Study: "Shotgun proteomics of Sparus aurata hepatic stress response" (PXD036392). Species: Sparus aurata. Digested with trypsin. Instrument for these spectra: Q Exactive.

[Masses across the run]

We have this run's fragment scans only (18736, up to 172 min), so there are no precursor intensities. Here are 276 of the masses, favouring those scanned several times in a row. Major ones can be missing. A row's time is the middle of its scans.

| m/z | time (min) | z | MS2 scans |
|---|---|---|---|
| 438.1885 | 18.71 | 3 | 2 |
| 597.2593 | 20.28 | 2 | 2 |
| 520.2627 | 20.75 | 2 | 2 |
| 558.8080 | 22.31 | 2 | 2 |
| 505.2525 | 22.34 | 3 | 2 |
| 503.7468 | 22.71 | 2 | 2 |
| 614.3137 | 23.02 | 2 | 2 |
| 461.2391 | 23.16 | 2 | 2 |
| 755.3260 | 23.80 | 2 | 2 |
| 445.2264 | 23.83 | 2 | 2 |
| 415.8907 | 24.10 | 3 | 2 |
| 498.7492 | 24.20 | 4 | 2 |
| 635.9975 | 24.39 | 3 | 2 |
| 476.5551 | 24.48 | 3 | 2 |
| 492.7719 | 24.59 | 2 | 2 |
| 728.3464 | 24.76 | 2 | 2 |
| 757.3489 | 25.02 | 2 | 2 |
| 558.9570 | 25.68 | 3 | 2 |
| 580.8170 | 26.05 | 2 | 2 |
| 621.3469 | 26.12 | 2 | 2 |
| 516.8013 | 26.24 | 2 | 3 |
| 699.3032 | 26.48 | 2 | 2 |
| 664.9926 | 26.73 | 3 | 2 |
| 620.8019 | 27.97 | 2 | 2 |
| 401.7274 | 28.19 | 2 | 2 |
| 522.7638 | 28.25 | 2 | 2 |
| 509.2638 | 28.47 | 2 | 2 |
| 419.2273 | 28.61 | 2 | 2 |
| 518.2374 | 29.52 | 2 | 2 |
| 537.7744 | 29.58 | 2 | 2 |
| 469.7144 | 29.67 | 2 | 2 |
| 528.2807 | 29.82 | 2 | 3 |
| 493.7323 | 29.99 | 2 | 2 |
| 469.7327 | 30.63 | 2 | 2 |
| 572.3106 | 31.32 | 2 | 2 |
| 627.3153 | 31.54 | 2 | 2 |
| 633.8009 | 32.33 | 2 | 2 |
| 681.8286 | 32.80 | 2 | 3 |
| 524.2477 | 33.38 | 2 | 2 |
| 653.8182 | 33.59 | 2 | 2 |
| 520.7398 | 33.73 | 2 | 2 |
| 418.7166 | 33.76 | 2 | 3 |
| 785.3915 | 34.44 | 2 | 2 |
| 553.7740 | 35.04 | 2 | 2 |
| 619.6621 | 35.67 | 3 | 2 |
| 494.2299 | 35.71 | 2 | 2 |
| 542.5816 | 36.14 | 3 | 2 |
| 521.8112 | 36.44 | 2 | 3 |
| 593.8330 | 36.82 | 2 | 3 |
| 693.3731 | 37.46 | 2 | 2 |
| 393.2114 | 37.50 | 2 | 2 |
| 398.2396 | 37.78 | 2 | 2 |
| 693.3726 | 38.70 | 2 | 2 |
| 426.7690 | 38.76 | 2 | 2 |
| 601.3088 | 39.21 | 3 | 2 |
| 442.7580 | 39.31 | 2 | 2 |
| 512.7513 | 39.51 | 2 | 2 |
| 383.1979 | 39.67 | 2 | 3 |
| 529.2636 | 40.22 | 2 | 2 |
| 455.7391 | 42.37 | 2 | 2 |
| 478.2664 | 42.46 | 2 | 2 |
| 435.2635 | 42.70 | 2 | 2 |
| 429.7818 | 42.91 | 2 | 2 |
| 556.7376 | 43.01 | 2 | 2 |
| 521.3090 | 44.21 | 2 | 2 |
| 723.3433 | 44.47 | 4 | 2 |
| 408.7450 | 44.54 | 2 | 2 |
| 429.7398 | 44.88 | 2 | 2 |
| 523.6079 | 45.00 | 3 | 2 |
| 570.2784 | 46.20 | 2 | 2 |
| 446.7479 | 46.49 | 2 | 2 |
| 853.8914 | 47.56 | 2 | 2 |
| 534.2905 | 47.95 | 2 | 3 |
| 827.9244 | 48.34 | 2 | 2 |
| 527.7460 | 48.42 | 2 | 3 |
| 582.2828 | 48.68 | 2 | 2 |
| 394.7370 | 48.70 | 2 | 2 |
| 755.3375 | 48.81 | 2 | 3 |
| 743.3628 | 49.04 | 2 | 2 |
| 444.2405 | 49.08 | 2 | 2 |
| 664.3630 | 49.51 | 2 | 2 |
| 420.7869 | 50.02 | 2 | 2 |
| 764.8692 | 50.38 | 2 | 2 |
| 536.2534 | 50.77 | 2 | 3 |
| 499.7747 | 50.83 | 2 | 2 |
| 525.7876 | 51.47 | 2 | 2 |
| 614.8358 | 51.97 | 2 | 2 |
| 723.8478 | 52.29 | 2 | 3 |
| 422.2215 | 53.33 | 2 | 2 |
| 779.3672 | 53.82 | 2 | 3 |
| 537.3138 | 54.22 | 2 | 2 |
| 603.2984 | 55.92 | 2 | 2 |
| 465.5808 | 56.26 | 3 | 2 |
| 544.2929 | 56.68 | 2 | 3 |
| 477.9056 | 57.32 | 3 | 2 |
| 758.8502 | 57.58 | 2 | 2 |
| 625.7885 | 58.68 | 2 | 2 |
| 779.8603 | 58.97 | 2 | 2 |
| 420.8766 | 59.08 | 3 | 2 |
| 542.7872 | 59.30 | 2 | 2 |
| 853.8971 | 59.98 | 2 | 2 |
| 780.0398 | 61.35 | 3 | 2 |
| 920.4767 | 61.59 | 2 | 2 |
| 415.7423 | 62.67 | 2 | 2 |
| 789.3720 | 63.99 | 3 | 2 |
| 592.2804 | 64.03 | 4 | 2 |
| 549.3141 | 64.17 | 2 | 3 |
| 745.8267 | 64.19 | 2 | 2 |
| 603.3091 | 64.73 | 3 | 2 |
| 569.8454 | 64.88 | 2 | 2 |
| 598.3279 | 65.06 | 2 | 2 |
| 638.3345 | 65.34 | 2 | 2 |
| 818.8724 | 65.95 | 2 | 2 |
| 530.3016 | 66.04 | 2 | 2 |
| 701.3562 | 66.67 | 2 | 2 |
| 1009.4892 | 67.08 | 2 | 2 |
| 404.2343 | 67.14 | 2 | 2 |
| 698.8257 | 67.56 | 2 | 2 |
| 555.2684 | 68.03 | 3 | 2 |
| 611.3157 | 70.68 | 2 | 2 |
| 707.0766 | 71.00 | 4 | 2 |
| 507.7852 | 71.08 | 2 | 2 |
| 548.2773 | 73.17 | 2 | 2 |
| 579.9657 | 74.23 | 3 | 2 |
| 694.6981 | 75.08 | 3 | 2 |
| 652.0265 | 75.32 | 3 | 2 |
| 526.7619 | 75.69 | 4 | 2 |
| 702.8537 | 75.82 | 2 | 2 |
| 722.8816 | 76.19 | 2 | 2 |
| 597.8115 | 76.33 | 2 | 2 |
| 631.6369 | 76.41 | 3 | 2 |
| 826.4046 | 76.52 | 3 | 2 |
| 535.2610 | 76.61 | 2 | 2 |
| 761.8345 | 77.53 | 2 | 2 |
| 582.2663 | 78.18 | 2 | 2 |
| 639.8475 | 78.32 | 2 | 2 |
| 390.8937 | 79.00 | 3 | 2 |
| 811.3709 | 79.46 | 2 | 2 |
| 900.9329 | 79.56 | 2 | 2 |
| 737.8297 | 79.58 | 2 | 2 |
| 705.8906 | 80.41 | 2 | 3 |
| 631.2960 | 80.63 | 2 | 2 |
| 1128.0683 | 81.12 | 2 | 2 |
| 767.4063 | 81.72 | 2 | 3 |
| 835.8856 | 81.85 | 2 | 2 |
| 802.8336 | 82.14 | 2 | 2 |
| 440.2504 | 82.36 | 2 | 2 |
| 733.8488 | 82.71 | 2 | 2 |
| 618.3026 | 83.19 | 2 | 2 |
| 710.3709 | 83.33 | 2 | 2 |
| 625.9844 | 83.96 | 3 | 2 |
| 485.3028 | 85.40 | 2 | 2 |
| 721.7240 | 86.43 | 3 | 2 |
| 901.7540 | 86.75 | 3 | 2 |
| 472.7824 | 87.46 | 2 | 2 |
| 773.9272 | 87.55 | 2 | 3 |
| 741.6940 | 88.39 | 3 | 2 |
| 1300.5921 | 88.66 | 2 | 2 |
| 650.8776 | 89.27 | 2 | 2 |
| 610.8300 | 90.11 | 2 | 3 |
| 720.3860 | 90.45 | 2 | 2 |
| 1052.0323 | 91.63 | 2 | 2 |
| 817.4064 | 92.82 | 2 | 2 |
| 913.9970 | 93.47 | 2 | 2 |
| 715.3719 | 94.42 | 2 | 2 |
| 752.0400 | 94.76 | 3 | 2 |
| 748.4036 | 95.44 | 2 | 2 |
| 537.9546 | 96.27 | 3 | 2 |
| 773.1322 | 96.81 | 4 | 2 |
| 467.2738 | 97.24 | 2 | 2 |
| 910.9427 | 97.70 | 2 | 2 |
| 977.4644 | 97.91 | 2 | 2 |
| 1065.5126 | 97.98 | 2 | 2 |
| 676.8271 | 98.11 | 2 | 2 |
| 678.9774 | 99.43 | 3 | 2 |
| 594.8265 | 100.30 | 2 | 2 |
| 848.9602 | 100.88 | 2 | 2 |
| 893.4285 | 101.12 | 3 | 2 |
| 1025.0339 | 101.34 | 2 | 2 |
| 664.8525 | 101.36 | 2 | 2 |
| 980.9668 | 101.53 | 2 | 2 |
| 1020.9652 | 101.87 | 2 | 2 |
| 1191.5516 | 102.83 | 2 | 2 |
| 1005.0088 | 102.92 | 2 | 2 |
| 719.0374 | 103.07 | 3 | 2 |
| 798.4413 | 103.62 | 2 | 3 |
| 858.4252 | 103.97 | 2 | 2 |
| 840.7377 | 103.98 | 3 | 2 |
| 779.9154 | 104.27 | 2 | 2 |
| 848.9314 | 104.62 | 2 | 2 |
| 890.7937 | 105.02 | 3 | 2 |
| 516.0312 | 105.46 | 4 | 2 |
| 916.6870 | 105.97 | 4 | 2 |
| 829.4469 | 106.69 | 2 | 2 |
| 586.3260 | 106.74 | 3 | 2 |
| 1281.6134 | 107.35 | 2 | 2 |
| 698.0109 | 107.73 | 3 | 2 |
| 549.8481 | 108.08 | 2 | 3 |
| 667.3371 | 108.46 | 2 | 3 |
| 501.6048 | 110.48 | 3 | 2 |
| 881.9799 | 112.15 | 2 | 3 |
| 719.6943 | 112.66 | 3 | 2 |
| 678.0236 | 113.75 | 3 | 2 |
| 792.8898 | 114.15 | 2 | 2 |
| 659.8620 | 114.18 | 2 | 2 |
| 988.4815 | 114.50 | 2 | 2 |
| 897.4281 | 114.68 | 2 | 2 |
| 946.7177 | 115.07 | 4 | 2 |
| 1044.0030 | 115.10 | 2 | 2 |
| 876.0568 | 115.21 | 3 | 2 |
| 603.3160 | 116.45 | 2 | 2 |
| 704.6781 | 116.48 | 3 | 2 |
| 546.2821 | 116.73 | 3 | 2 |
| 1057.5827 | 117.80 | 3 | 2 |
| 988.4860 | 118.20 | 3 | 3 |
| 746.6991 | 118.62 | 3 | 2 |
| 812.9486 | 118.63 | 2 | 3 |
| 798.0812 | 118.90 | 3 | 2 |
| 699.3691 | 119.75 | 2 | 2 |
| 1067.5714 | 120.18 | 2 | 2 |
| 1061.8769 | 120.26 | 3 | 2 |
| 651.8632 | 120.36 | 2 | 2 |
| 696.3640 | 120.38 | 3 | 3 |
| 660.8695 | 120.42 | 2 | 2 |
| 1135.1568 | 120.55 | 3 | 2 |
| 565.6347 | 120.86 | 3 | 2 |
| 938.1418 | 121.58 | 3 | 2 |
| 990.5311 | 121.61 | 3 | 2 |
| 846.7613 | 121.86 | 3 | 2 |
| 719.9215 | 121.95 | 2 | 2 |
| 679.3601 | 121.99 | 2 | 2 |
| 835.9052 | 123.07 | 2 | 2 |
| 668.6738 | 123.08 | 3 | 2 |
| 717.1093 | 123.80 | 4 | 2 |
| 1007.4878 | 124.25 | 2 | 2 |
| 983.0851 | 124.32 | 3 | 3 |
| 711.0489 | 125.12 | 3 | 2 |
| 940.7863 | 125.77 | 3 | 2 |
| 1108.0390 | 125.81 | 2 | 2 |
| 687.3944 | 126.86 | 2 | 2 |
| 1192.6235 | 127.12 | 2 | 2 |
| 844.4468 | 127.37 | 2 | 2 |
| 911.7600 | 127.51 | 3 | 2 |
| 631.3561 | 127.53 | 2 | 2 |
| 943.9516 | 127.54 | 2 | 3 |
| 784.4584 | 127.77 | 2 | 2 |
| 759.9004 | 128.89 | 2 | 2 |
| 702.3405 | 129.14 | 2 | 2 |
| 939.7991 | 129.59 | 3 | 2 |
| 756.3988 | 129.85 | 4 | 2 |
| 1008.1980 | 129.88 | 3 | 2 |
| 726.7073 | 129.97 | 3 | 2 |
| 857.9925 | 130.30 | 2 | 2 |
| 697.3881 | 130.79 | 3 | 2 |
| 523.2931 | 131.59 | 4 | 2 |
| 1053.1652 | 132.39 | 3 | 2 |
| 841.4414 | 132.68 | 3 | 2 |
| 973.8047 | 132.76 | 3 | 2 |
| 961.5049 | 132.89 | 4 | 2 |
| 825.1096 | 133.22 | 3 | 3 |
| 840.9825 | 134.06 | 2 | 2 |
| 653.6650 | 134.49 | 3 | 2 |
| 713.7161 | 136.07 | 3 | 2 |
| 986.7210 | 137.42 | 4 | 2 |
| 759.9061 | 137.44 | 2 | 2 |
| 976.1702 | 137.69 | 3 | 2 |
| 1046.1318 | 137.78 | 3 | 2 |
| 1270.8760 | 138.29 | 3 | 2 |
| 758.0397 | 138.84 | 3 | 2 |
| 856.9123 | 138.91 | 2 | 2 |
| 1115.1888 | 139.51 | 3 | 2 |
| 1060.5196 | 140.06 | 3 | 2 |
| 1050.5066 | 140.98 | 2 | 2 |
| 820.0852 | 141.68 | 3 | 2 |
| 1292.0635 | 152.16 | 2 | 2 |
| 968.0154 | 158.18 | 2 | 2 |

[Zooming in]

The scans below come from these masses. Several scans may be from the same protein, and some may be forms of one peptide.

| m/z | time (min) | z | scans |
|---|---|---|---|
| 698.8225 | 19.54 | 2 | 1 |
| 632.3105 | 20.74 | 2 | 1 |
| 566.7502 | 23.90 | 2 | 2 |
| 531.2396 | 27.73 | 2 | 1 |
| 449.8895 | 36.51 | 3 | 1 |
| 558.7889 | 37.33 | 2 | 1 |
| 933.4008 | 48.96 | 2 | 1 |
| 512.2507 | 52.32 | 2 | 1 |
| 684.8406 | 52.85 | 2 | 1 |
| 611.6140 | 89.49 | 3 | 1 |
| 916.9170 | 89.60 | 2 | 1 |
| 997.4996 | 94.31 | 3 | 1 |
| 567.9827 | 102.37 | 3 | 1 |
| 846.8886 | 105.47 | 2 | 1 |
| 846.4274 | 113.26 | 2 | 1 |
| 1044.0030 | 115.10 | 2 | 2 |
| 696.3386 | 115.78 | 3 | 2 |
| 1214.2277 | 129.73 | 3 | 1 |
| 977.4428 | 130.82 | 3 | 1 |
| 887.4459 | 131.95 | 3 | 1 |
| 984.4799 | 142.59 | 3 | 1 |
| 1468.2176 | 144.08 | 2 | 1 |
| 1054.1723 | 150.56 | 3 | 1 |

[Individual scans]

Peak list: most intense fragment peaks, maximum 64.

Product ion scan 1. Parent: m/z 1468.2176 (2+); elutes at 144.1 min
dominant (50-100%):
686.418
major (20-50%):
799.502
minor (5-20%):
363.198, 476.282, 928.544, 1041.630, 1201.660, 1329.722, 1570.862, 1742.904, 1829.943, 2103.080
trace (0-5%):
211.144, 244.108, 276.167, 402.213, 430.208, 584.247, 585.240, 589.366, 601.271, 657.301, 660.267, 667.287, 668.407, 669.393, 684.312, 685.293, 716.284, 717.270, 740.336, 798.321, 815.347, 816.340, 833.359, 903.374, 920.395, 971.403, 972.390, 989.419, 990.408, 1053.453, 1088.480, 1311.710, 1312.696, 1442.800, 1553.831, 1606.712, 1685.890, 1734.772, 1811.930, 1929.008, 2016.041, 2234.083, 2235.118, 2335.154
Match: VSGWGNTMSSVSGDQLQC[+57.0215]LEIPILSTR
Posterior probability: 99%
From: trypsin (LOC115566653, A0A671WLF8)
Peak annotations:
686.42,y6
799.50,y7
1829.94,y16
363.20,y3
1201.66,y10
928.54,y8
476.28,y4
1329.72,y11
1742.90,y15
2103.08,y19
1570.86,y13
1041.63,y9
1442.80,y12
2016.04,y18
1929.01,y17
276.17,y2
1685.89,y14
402.21,a4
685.29,b7-NH3
815.35,b8-H2O
989.42,b10-H2O
668.41,y6-H2O
1312.70,y11-NH3
816.34,b8-NH3
1088.48,b11-H2O
920.40,b9
669.39,y6-NH3
589.37,y5
601.27,b6
2335.15,y21
684.31,b7-H2O
244.11,GW internal
584.25,b6-NH3
430.21,b4
211.14,IP internal
1553.83,y13-NH3
1811.93,y16-H2O
1734.77,b17
833.36,b8
1606.71,b16
1311.71,y11-H2O

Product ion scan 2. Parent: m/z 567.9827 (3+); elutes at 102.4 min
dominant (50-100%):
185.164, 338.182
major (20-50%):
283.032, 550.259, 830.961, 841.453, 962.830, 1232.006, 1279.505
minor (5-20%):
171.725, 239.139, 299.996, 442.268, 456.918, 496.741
Match: VLSALGYHVLVPDYR
Posterior probability: 60%
From: Monoacylglycerol lipase ABHD12b (ABHD12b, A0A023I9E1), if the peptide is right
Peak annotations:
338.18,y2
185.16,a2
841.45,b8
550.26,y4

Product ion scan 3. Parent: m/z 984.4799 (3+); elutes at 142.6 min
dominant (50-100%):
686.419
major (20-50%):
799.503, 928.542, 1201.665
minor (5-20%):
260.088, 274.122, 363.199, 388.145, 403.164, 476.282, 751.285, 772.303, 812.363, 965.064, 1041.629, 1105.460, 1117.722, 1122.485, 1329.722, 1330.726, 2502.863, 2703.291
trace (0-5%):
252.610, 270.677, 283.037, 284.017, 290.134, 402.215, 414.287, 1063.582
Compared with scan 1, the neutral mass is about 16.00 Da heavier. Recurring here: scan 1's y3, y4, y6, y7, y8, y9, y10 and y11.
Match: VSGWGNTM[+15.9949]SSVSGDQLQC[+57.0215]LEIPILSTR
Posterior probability: 90%
From: trypsin (LOC115566653, A0A671WLF8)
Peak annotations:
686.42,y6
928.54,y8
1201.67,y10
799.50,y7
1041.63,y9
1330.73,y11+i
476.28,y4
363.20,y3
1329.72,y11
403.16,C[+57.0215]LE internal
1122.49,b11
1105.46,b11-NH3
388.15,SGDQ internal
274.12,C[+57.0215]L internal
260.09,SGD internal

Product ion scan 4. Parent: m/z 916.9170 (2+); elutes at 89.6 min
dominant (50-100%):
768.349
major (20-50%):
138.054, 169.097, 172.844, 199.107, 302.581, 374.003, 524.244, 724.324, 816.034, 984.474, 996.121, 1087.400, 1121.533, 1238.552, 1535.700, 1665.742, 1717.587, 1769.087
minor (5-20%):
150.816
Match: APEPMGEHFIAESFDR
Posterior probability: 90%
From: Calnexin (CANX, A0A671UDM8)
Peak annotations:
768.35,y13²⁺
984.47,y8
724.32,y6
1121.53,y9
1535.70,y13
169.10,b2
524.24,y4

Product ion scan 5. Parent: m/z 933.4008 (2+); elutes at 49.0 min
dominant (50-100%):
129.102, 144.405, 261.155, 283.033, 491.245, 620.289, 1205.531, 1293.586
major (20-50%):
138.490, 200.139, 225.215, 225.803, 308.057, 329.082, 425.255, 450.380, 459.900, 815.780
Match: SDFSHSGQWDVETENK
Posterior probability: 90%
From: Flavin-containing monooxygenase (LOC115592073, A0A671V0K1)
Peak annotations:
261.16,y2
620.29,y5
491.25,y4
129.10,y1-H2O
1205.53,y10

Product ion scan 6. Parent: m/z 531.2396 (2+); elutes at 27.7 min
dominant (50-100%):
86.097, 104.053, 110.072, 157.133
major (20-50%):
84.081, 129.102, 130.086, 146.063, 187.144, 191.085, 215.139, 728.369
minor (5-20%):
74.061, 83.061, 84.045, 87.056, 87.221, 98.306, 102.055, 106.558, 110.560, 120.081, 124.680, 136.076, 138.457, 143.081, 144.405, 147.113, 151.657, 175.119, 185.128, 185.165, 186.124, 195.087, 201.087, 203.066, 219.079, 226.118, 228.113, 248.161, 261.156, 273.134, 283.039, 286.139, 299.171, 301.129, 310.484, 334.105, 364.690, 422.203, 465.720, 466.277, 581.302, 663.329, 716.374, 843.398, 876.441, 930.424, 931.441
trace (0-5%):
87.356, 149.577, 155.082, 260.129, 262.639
Match: MSDFDRYK
Posterior probability: 99%
From: Large ribosomal subunit protein eL14 (RPL14, A0A671UJY1)
Peak annotations:
104.05,imm. M
129.10,y1-H2O
84.08,imm. K-NH3
191.09,a2
728.37,y5
130.09,y1-NH3
120.08,imm. F
466.28,y3
147.11,y1
364.69,y5²⁺
136.08,imm. Y
930.42,y7
843.40,y6
465.72,y7²⁺
219.08,b2
334.11,b3
581.30,y4
422.20,y6²⁺

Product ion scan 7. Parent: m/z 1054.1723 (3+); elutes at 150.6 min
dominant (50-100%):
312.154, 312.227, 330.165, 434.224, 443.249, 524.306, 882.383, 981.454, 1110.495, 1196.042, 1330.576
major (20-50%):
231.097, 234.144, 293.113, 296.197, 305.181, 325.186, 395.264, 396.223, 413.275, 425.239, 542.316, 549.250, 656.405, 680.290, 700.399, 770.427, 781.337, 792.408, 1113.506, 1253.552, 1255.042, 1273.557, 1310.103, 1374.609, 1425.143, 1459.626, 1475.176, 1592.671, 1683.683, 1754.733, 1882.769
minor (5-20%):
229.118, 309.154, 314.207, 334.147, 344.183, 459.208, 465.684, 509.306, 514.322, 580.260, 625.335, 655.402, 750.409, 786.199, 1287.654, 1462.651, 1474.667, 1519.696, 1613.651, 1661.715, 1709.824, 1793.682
Match: VIVTEIDPINALQAAMEGYEVTTMDEASK with a sodium ion in place of a proton (+21.982 Da) (unlocalised)
Posterior probability: 90%
From: adenosylhomocysteinase (AHCY, A0A671UQ44)
Peak annotations:
1196.04,y22²⁺
882.38,y8
1330.58,y12
312.15,VTE-H2O internal
981.45,y9
434.22,y4
524.31,b5-H2O
312.23,b3
1110.50,y10
443.25,IVTE internal
330.17,VTE internal
1475.18,y27²⁺+i
1425.14,y26²⁺
781.34,y7
1253.55,y23²⁺
680.29,y6
231.10,TE internal
305.18,y3
413.28,b4
325.19,PIN internal
549.25,y5
1882.77,y17
542.32,b5
1683.68,y15
396.22,PINA internal
395.26,b4-H2O
1273.56,y11
1310.10,y24²⁺
234.14,y2
1374.61,y25²⁺
770.43,b7
296.20,IVT-H2O internal
293.11,YE internal
1474.67,y27²⁺
459.21,TEID internal
344.18,TEI internal
509.31,PINAL internal
514.32,a5
314.21,IVT internal
655.40,b6
229.12,ID internal

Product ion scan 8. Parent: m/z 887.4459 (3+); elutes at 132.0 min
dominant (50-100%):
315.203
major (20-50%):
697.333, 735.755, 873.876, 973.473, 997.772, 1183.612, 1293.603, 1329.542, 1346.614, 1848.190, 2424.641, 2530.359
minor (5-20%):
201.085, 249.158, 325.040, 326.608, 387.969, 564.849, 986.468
Match: YISPFHDIPLIAETEQYNDVPAK
Posterior probability: 60%
From: inorganic diphosphatase (PPA2, A0A671X0U5), if the peptide is right
Peak annotations:
315.20,y3
1183.61,b10
973.47,b8
1293.60,y11
1346.61,y12-H2O
201.09,AE internal
249.16,a2

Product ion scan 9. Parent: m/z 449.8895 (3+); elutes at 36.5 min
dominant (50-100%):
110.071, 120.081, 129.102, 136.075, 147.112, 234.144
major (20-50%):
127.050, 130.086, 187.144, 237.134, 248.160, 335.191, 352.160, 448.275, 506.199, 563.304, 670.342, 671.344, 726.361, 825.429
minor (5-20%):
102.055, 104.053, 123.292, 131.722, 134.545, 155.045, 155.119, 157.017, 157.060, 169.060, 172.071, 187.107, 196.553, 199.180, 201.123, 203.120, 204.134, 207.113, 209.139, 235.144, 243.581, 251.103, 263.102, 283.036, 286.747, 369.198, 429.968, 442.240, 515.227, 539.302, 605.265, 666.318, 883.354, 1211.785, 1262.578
Match: GNDVHVYDISTK
Posterior probability: 99%
From: Hemopexin (hpxb, A0A671UBA2)
Peak annotations:
110.07,imm. H
147.11,y1
136.08,imm. Y
129.10,y1-H2O
448.28,y4
335.19,y3
237.13,VH internal
130.09,y1-NH3
506.20,b5-NH3
248.16,y2
726.36,y6
352.16,DVH internal
825.43,y7
563.30,y5
155.05,b2-NH3
201.12,IS internal
209.14,VH-CO internal
883.35,b8-NH3
515.23,HVYD internal
172.07,b2
605.27,b6-NH3

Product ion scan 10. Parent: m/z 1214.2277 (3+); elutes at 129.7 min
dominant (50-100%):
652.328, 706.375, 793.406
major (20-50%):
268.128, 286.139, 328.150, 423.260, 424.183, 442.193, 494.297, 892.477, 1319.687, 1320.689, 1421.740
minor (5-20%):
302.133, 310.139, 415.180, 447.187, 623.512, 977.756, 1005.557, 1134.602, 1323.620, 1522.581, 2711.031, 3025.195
Match: [+42.0106]-ATAEPETNPIPSQPDEDGAEETGQEIVSPDAYIK
Posterior probability: 90%
From: Eukaryotic translation initiation factor 4eb (EIF4E, A0A671WV84)
Peak annotations:
793.41,y7
706.38,y6
652.33,PETNPI internal
442.19,PETN internal
286.14,b3
268.13,b3-H2O
892.48,y8
423.26,y3
494.30,y4
328.15,PET internal
1320.69,y12+i
1319.69,y12
1134.60,y10
302.13,TAE internal
1005.56,y9
310.14,PET-H2O internal
415.18,b4
447.19,PDAY internal

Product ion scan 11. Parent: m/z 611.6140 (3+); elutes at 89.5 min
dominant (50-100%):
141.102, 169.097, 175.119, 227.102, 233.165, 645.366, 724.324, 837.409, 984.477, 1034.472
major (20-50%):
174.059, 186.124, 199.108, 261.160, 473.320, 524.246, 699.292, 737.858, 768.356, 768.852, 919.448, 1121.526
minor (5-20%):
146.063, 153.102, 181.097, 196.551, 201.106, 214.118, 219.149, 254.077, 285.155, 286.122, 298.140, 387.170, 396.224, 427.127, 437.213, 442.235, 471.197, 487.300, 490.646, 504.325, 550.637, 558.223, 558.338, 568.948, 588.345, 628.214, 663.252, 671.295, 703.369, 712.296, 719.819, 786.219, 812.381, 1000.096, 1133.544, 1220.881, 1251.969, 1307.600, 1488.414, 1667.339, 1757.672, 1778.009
Same neutral mass as scan 4, at another charge and at about the same time. Recurring here: scan 4's b2, y4, y6, y8 and y13²⁺.
Match: APEPMGEHFIAESFDR
Posterior probability: 99%
From: Calnexin (CANX, A0A671UDM8)
Peak annotations:
724.32,y6
175.12,y1
837.41,y7
169.10,b2
141.10,a2
984.48,y8
768.85,y13²⁺+i
524.25,y4
699.29,PMGEHF internal
768.36,y13²⁺
471.20,GEHF internal
437.21,y3
298.14,b3
719.82,y12²⁺
712.30,b7
1307.60,y11
286.12,PMG internal

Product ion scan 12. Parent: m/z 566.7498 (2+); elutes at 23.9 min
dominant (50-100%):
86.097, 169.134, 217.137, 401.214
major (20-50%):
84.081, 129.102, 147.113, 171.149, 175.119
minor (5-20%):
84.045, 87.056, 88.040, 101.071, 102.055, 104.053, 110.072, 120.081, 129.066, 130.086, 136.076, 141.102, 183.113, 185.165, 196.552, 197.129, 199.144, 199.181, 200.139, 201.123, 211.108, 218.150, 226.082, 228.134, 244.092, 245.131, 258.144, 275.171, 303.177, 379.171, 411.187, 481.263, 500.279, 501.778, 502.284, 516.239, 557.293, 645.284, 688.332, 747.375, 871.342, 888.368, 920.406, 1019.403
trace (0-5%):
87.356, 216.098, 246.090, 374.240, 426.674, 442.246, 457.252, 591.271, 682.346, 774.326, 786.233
Match: IMNEEDPER
Posterior probability: 99%
From: PAT complex subunit CCDC47 (CCDC47, A0A671YGT6)
Peak annotations:
86.10,imm. L/I
401.21,y3
217.14,a2
175.12,y1
888.37,y7
102.06,imm. E
84.05,imm. E-H2O
104.05,imm. M
516.24,y4
245.13,b2
645.28,y5
87.06,imm. N
1019.40,y8
88.04,imm. D
871.34,y7-NH3
774.33,y6

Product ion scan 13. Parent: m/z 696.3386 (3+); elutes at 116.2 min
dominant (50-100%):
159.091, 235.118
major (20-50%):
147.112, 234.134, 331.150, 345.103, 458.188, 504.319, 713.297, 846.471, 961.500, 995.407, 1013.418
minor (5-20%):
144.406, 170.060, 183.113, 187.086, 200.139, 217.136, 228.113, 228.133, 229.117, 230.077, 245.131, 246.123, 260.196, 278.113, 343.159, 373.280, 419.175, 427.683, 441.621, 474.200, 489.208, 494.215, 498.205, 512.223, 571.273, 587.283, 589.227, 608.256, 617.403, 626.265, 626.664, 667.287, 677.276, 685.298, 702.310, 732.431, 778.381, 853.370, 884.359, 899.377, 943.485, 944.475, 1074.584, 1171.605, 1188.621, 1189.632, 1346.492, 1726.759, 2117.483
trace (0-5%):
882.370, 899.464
Match: HPNYNSWNIDNDIMLIK
Posterior probability: 99%
From: trypsin (LOC115566653, A0A671WLF8)
Peak annotations:
159.09,imm. W
235.12,b2
961.50,y8
331.15,b3-H2O
713.30,b6
504.32,y4
1013.42,b8
147.11,y1
846.47,y7
995.41,b8-H2O
458.19,IDND internal
345.10,DND internal
260.20,y2
343.16,NID internal
1074.58,y9
373.28,y3
626.27,b5
617.40,y5
899.38,b7
200.14,NI-CO internal
1171.61,y10-NH3
608.26,b5-H2O
245.13,IM internal
732.43,y6
685.30,a6
230.08,DN internal
512.22,b4
228.13,NI internal
489.21,PNYN internal
278.11,NY internal
1189.63,y10+i
217.14,IM-CO internal
943.49,y8-H2O
474.20,NDIM internal
944.48,y8-NH3
229.12,ID internal
1188.62,y10
494.22,b4-H2O
498.21,b8-H2O²⁺

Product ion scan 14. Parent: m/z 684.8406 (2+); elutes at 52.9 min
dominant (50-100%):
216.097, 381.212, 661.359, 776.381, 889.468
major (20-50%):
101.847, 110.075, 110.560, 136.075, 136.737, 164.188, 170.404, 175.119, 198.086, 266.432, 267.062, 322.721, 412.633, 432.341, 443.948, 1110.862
Match: TNYTLDVTTGQR
Posterior probability: 90%
From: a variant or close relative of Synaptotagmin binding, cytoplasmic RNA interacting protein, like (SYNCRIP, A0A671YXQ6)
Peak annotations:
216.10,b2
889.47,y8
661.36,y6
776.38,y7
136.08,imm. Y
175.12,y1
198.09,b2-H2O

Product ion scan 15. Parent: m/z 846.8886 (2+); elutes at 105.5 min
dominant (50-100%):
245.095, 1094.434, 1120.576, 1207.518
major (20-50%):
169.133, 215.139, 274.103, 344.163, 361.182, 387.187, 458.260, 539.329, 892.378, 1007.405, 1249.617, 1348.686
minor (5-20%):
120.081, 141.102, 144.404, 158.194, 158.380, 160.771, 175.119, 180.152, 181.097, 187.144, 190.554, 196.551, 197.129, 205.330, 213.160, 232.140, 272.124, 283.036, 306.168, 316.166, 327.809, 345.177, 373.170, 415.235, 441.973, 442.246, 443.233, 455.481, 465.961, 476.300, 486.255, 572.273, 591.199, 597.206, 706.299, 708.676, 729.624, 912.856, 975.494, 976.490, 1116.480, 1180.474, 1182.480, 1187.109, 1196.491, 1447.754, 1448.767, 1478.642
Match: LTGDVLSDWTEDEGR
Posterior probability: 99%
From: Aspartate dehydrogenase domain-containing protein (aspdh, A0A671VRU8)
Peak annotations:
1094.43,y9
1207.52,y10
892.38,y7
274.10,TGD internal
387.19,b4
1007.41,y8
361.18,y3
458.26,a5
215.14,b2
706.30,y6
486.26,b5
187.14,a2
197.13,b2-H2O
1478.64,y13
232.14,y2
175.12,y1
272.12,GDV internal
373.17,TGDV internal

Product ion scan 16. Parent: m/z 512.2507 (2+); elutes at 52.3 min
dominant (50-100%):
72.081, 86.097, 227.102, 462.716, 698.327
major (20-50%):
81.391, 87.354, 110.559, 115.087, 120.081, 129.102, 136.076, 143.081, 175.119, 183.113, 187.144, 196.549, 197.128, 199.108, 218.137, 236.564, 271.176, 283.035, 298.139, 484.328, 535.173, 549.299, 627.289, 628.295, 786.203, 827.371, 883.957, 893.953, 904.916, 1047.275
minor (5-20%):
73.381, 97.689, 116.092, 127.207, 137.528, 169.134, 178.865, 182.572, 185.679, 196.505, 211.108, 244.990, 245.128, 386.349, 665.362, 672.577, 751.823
Match: VPEASMFSR
Posterior probability: 99%
From: Epoxide hydrolase 2, cytoplasmic (LOC115577027, A0A671Z0Y3)
Peak annotations:
698.33,y6
72.08,imm. V
462.72,y8²⁺
827.37,y7
120.08,imm. F
298.14,PEA internal
175.12,y1
627.29,y5
197.13,b2
245.13,y2-NH3
169.13,a2

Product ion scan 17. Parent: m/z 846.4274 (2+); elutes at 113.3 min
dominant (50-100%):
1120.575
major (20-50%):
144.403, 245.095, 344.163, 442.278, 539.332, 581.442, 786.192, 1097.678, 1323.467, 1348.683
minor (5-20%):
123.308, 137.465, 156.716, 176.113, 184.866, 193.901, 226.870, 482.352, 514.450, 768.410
Match: PM[+15.9949]VVEPFSSYPPLGR
Posterior probability: 65%
Also possible: P[+15.9949]MVVEPFSSYPPLGR (25%)
Positional isomers that this scan does not fully resolve.
From: Elongation factor 1-alpha (LOC115578802, A0A671YVJ2)
Peak annotations under the best match:
1120.58,y10
245.10,b2
344.16,b3
539.33,y5
442.28,y4
1348.68,y12

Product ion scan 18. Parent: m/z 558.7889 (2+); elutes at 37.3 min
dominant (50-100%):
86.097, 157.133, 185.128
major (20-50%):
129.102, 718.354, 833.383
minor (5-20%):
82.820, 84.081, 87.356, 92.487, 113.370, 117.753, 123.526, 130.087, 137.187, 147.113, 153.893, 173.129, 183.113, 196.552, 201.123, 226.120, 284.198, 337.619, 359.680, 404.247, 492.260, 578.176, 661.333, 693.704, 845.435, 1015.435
Match: ALVDGPC[+57.0215]TGVK
Posterior probability: 99%
From: Large ribosomal subunit protein eL14 (RPL14, A0A671UJY1)
Peak annotations:
157.13,a2
185.13,b2
86.10,imm. L/I
833.38,y8
718.35,y7
129.10,y1-H2O
84.08,imm. K-NH3
147.11,y1
661.33,y6
130.09,y1-NH3
359.68,y7²⁺
284.20,b3
404.25,y4

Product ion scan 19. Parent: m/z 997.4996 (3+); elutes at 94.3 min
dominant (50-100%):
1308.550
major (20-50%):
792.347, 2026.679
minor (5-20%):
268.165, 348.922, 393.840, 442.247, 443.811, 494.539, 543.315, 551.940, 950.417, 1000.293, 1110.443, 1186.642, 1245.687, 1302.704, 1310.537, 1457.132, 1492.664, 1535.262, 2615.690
Match: LSKPATLNSYVQPVALPTSC[+57.0215]APAGTMC[+57.0215]R
Posterior probability: 60%
From: trypsin (LOC115566653, A0A671WLF8), if the peptide is right
Peak annotations:
1308.55,y12
792.35,y7
268.17,PVA internal
1302.70,b12
1492.66,y14
1110.44,y10

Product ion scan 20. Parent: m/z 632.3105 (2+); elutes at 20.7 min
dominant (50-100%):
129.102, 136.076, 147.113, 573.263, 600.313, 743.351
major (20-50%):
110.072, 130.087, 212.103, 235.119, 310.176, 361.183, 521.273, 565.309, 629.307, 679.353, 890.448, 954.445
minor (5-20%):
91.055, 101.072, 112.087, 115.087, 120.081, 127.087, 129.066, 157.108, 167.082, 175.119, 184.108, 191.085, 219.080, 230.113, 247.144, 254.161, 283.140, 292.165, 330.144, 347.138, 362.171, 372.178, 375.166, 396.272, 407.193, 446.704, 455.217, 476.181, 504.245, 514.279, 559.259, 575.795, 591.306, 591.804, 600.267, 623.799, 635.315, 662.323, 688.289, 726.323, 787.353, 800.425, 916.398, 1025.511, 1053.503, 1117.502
Match: RPM[+15.9949]IDNPNYK
Posterior probability: 99%
From: Calnexin (CANX, A0A671UDM8)
Peak annotations:
600.31,precursor-CH4SO²⁺
743.35,b6
136.08,imm. Y
147.11,y1
129.10,y1-H2O
310.18,y2
629.31,b5
954.45,b8
679.35,b6-CH4SO
565.31,b5-CH4SO
130.09,y1-NH3
890.45,b8-CH4SO
212.10,NP internal
521.27,y4
635.32,y5
504.25,y4-NH3
559.26,b9²⁺
623.80,precursor-NH3²⁺
407.19,y3-NH3
1117.50,b9
726.32,b6-NH3
184.11,NP-CO internal
254.16,b2
375.17,PNY internal
514.28,b4
372.18,b6²⁺
112.09,imm. R-NH3
292.17,y2-H2O

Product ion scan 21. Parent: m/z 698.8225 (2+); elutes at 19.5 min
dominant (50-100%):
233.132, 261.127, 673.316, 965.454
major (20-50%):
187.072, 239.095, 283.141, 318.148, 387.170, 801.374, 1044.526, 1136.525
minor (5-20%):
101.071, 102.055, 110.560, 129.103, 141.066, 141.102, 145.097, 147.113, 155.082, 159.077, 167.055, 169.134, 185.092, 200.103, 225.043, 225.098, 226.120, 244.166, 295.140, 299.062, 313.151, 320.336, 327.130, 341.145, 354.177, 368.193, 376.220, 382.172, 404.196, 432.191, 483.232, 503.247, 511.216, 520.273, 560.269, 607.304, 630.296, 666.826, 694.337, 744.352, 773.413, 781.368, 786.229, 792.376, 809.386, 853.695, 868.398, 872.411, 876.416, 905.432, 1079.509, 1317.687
Match: M[+15.9949]LGNPSSSSGSTQK
Posterior probability: 99%
From: peptidylprolyl isomerase (FKBP8, A0A671WQ50)
Peak annotations:
965.45,y10
233.13,a2
261.13,b2
1136.53,y12
318.15,b3
781.37,y8
432.19,b4
503.25,y5-NH3
868.40,y9
694.34,y7
404.20,a4
368.19,b4-CH4SO
607.30,y6
101.07,imm. Q
129.10,y1-H2O
147.11,y1
483.23,y10²⁺
520.27,y5
185.09,PS internal
666.83,precursor-CH4SO²⁺
376.22,y3

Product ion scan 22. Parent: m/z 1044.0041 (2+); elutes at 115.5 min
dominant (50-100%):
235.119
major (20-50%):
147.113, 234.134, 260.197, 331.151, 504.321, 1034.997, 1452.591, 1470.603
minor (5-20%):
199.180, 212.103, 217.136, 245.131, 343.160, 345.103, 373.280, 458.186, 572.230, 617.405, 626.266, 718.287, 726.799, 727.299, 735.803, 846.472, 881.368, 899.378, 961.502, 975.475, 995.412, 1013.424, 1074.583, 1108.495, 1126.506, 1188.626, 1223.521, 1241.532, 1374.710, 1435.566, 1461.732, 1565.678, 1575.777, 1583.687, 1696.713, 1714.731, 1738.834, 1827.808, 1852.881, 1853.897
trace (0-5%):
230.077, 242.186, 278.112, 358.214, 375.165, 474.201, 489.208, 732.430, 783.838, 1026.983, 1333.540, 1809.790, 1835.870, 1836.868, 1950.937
Same neutral mass as scan 13, at another charge. Recurring here: scan 13's y3, y4, y5, y6, y7, y8, y9 and y10.
Match: HPNYNSWNIDNDIMLIK
Posterior probability: 99%
From: trypsin (LOC115566653, A0A671WLF8)
Peak annotations:
235.12,b2
331.15,b3-H2O
1452.59,b12-H2O
147.11,y1
504.32,y4
260.20,y2
1035.00,precursor-H2O²⁺
1470.60,b12
373.28,y3
345.10,DND internal
727.30,b12-H2O²⁺+i
1126.51,b9
726.80,b12-H2O²⁺
846.47,y7
961.50,y8
1853.90,y15+i
617.41,y5
735.80,b12²⁺
1013.42,b8
1223.52,b10-H2O
1188.63,y10
1696.71,b14-H2O
458.19,IDND internal
245.13,IM internal
212.10,PN internal
995.41,b8-H2O
1108.50,b9-H2O
1852.88,y15
1738.83,y14
881.37,b7-H2O
1714.73,b14
1565.68,b13-H2O
626.27,b5
975.48,y16²⁺
343.16,NID internal
1374.71,y11
1583.69,b13
1575.78,y13
1241.53,b10
1074.58,y9
1461.73,y12
217.14,IM-CO internal
899.38,b7
1827.81,b15
1836.87,y15-NH3+i
1809.79,b15-H2O
732.43,y6
242.19,y2-H2O
783.84,b13-NH3²⁺
278.11,NY internal
489.21,PNYN internal
358.21,IML internal
230.08,DN internal
375.17,PNY internal
1835.87,y15-NH3
474.20,NDIM internal

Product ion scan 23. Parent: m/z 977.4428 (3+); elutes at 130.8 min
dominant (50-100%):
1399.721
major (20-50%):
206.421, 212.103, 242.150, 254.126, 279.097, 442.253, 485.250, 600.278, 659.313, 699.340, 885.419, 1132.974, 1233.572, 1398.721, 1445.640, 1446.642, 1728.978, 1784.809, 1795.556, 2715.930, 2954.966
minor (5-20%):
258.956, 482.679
Match: AWGQTAGPASQQTSNPDYNAWVDFYR
Posterior probability: 60%
From: Far upstream element (FUSE) binding protein 3 (FUBP3, A0A671YS72), if the peptide is right
Peak annotations:
485.25,y3
1446.64,y11+i
1233.57,y9
1445.64,y11
699.34,y5
885.42,y6
600.28,y4

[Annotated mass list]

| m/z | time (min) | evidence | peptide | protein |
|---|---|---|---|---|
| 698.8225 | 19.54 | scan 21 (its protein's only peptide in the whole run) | M[+15.9949]LGNPSSSSGSTQK | FKBP8 (rests on one peptide) |
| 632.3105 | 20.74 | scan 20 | RPM[+15.9949]IDNPNYK | CANX |
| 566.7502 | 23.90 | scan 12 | IMNEEDPER | CCDC47 |
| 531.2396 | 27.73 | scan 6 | MSDFDRYK | RPL14 |
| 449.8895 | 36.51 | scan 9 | GNDVHVYDISTK | hpxb |
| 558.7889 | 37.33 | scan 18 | ALVDGPC[+57.0215]TGVK | RPL14 |
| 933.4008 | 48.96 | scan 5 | SDFSHSGQWDVETENK | Flavin-containing monooxygenase (A0A671V0K1) |
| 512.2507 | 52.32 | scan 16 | VPEASMFSR | Epoxide hydrolase 2, cytoplasmic (A0A671Z0Y3) |
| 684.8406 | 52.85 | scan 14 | TNYTLDVTTGQR | a variant or close relative of SYNCRIP |
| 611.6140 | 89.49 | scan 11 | APEPMGEHFIAESFDR | CANX |
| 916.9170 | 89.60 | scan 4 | APEPMGEHFIAESFDR | CANX |
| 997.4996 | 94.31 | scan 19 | LSKPATLNSYVQPVALPTSC[+57.0215]APAGTMC[+57.0215]R (uncertain) | trypsin (A0A671WLF8), if the peptide is right |
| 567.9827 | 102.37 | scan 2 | VLSALGYHVLVPDYR (uncertain) | ABHD12b, if the peptide is right |
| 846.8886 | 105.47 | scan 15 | LTGDVLSDWTEDEGR | aspdh |
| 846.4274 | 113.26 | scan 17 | PM[+15.9949]VVEPFSSYPPLGR (site uncertain) | Elongation factor 1-alpha (A0A671YVJ2) |
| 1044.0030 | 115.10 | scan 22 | HPNYNSWNIDNDIMLIK | trypsin (A0A671WLF8) |
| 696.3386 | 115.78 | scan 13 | HPNYNSWNIDNDIMLIK | trypsin (A0A671WLF8) |
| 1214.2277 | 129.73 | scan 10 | [+42.0106]-ATAEPETNPIPSQPDEDGAEETGQEIVSPDAYIK | EIF4E |
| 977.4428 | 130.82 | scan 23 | AWGQTAGPASQQTSNPDYNAWVDFYR (uncertain) | FUBP3, if the peptide is right |
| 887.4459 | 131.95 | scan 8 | YISPFHDIPLIAETEQYNDVPAK (uncertain) | PPA2, if the peptide is right |
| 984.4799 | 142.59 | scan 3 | VSGWGNTM[+15.9949]SSVSGDQLQC[+57.0215]LEIPILSTR | trypsin (A0A671WLF8) |
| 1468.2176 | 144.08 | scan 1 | VSGWGNTMSSVSGDQLQC[+57.0215]LEIPILSTR | trypsin (A0A671WLF8) |
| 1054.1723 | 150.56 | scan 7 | VIVTEIDPINALQAAMEGYEVTTMDEASK + a sodium ion in place of a proton (+21.982 Da) (site open) | AHCY |

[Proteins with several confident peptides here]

- Scans 1, 3, 13 and 22: 2 peptides of trypsin (LOC115566653, A0A671WLF8). These scans cover residues 169-185 and 214-240 of its 317 residues. Scan 19 may belong here too.
- Scans 4, 11 and 20: 2 peptides of Calnexin (CANX, A0A671UDM8). These scans cover residues 82-97 and 391-400 of its 611 residues.
- Scans 6 and 18: 2 peptides of Large ribosomal subunit protein eL14 (RPL14, A0A671UJY1). These scans cover residues 36-46 and 104-111 of its 137 residues.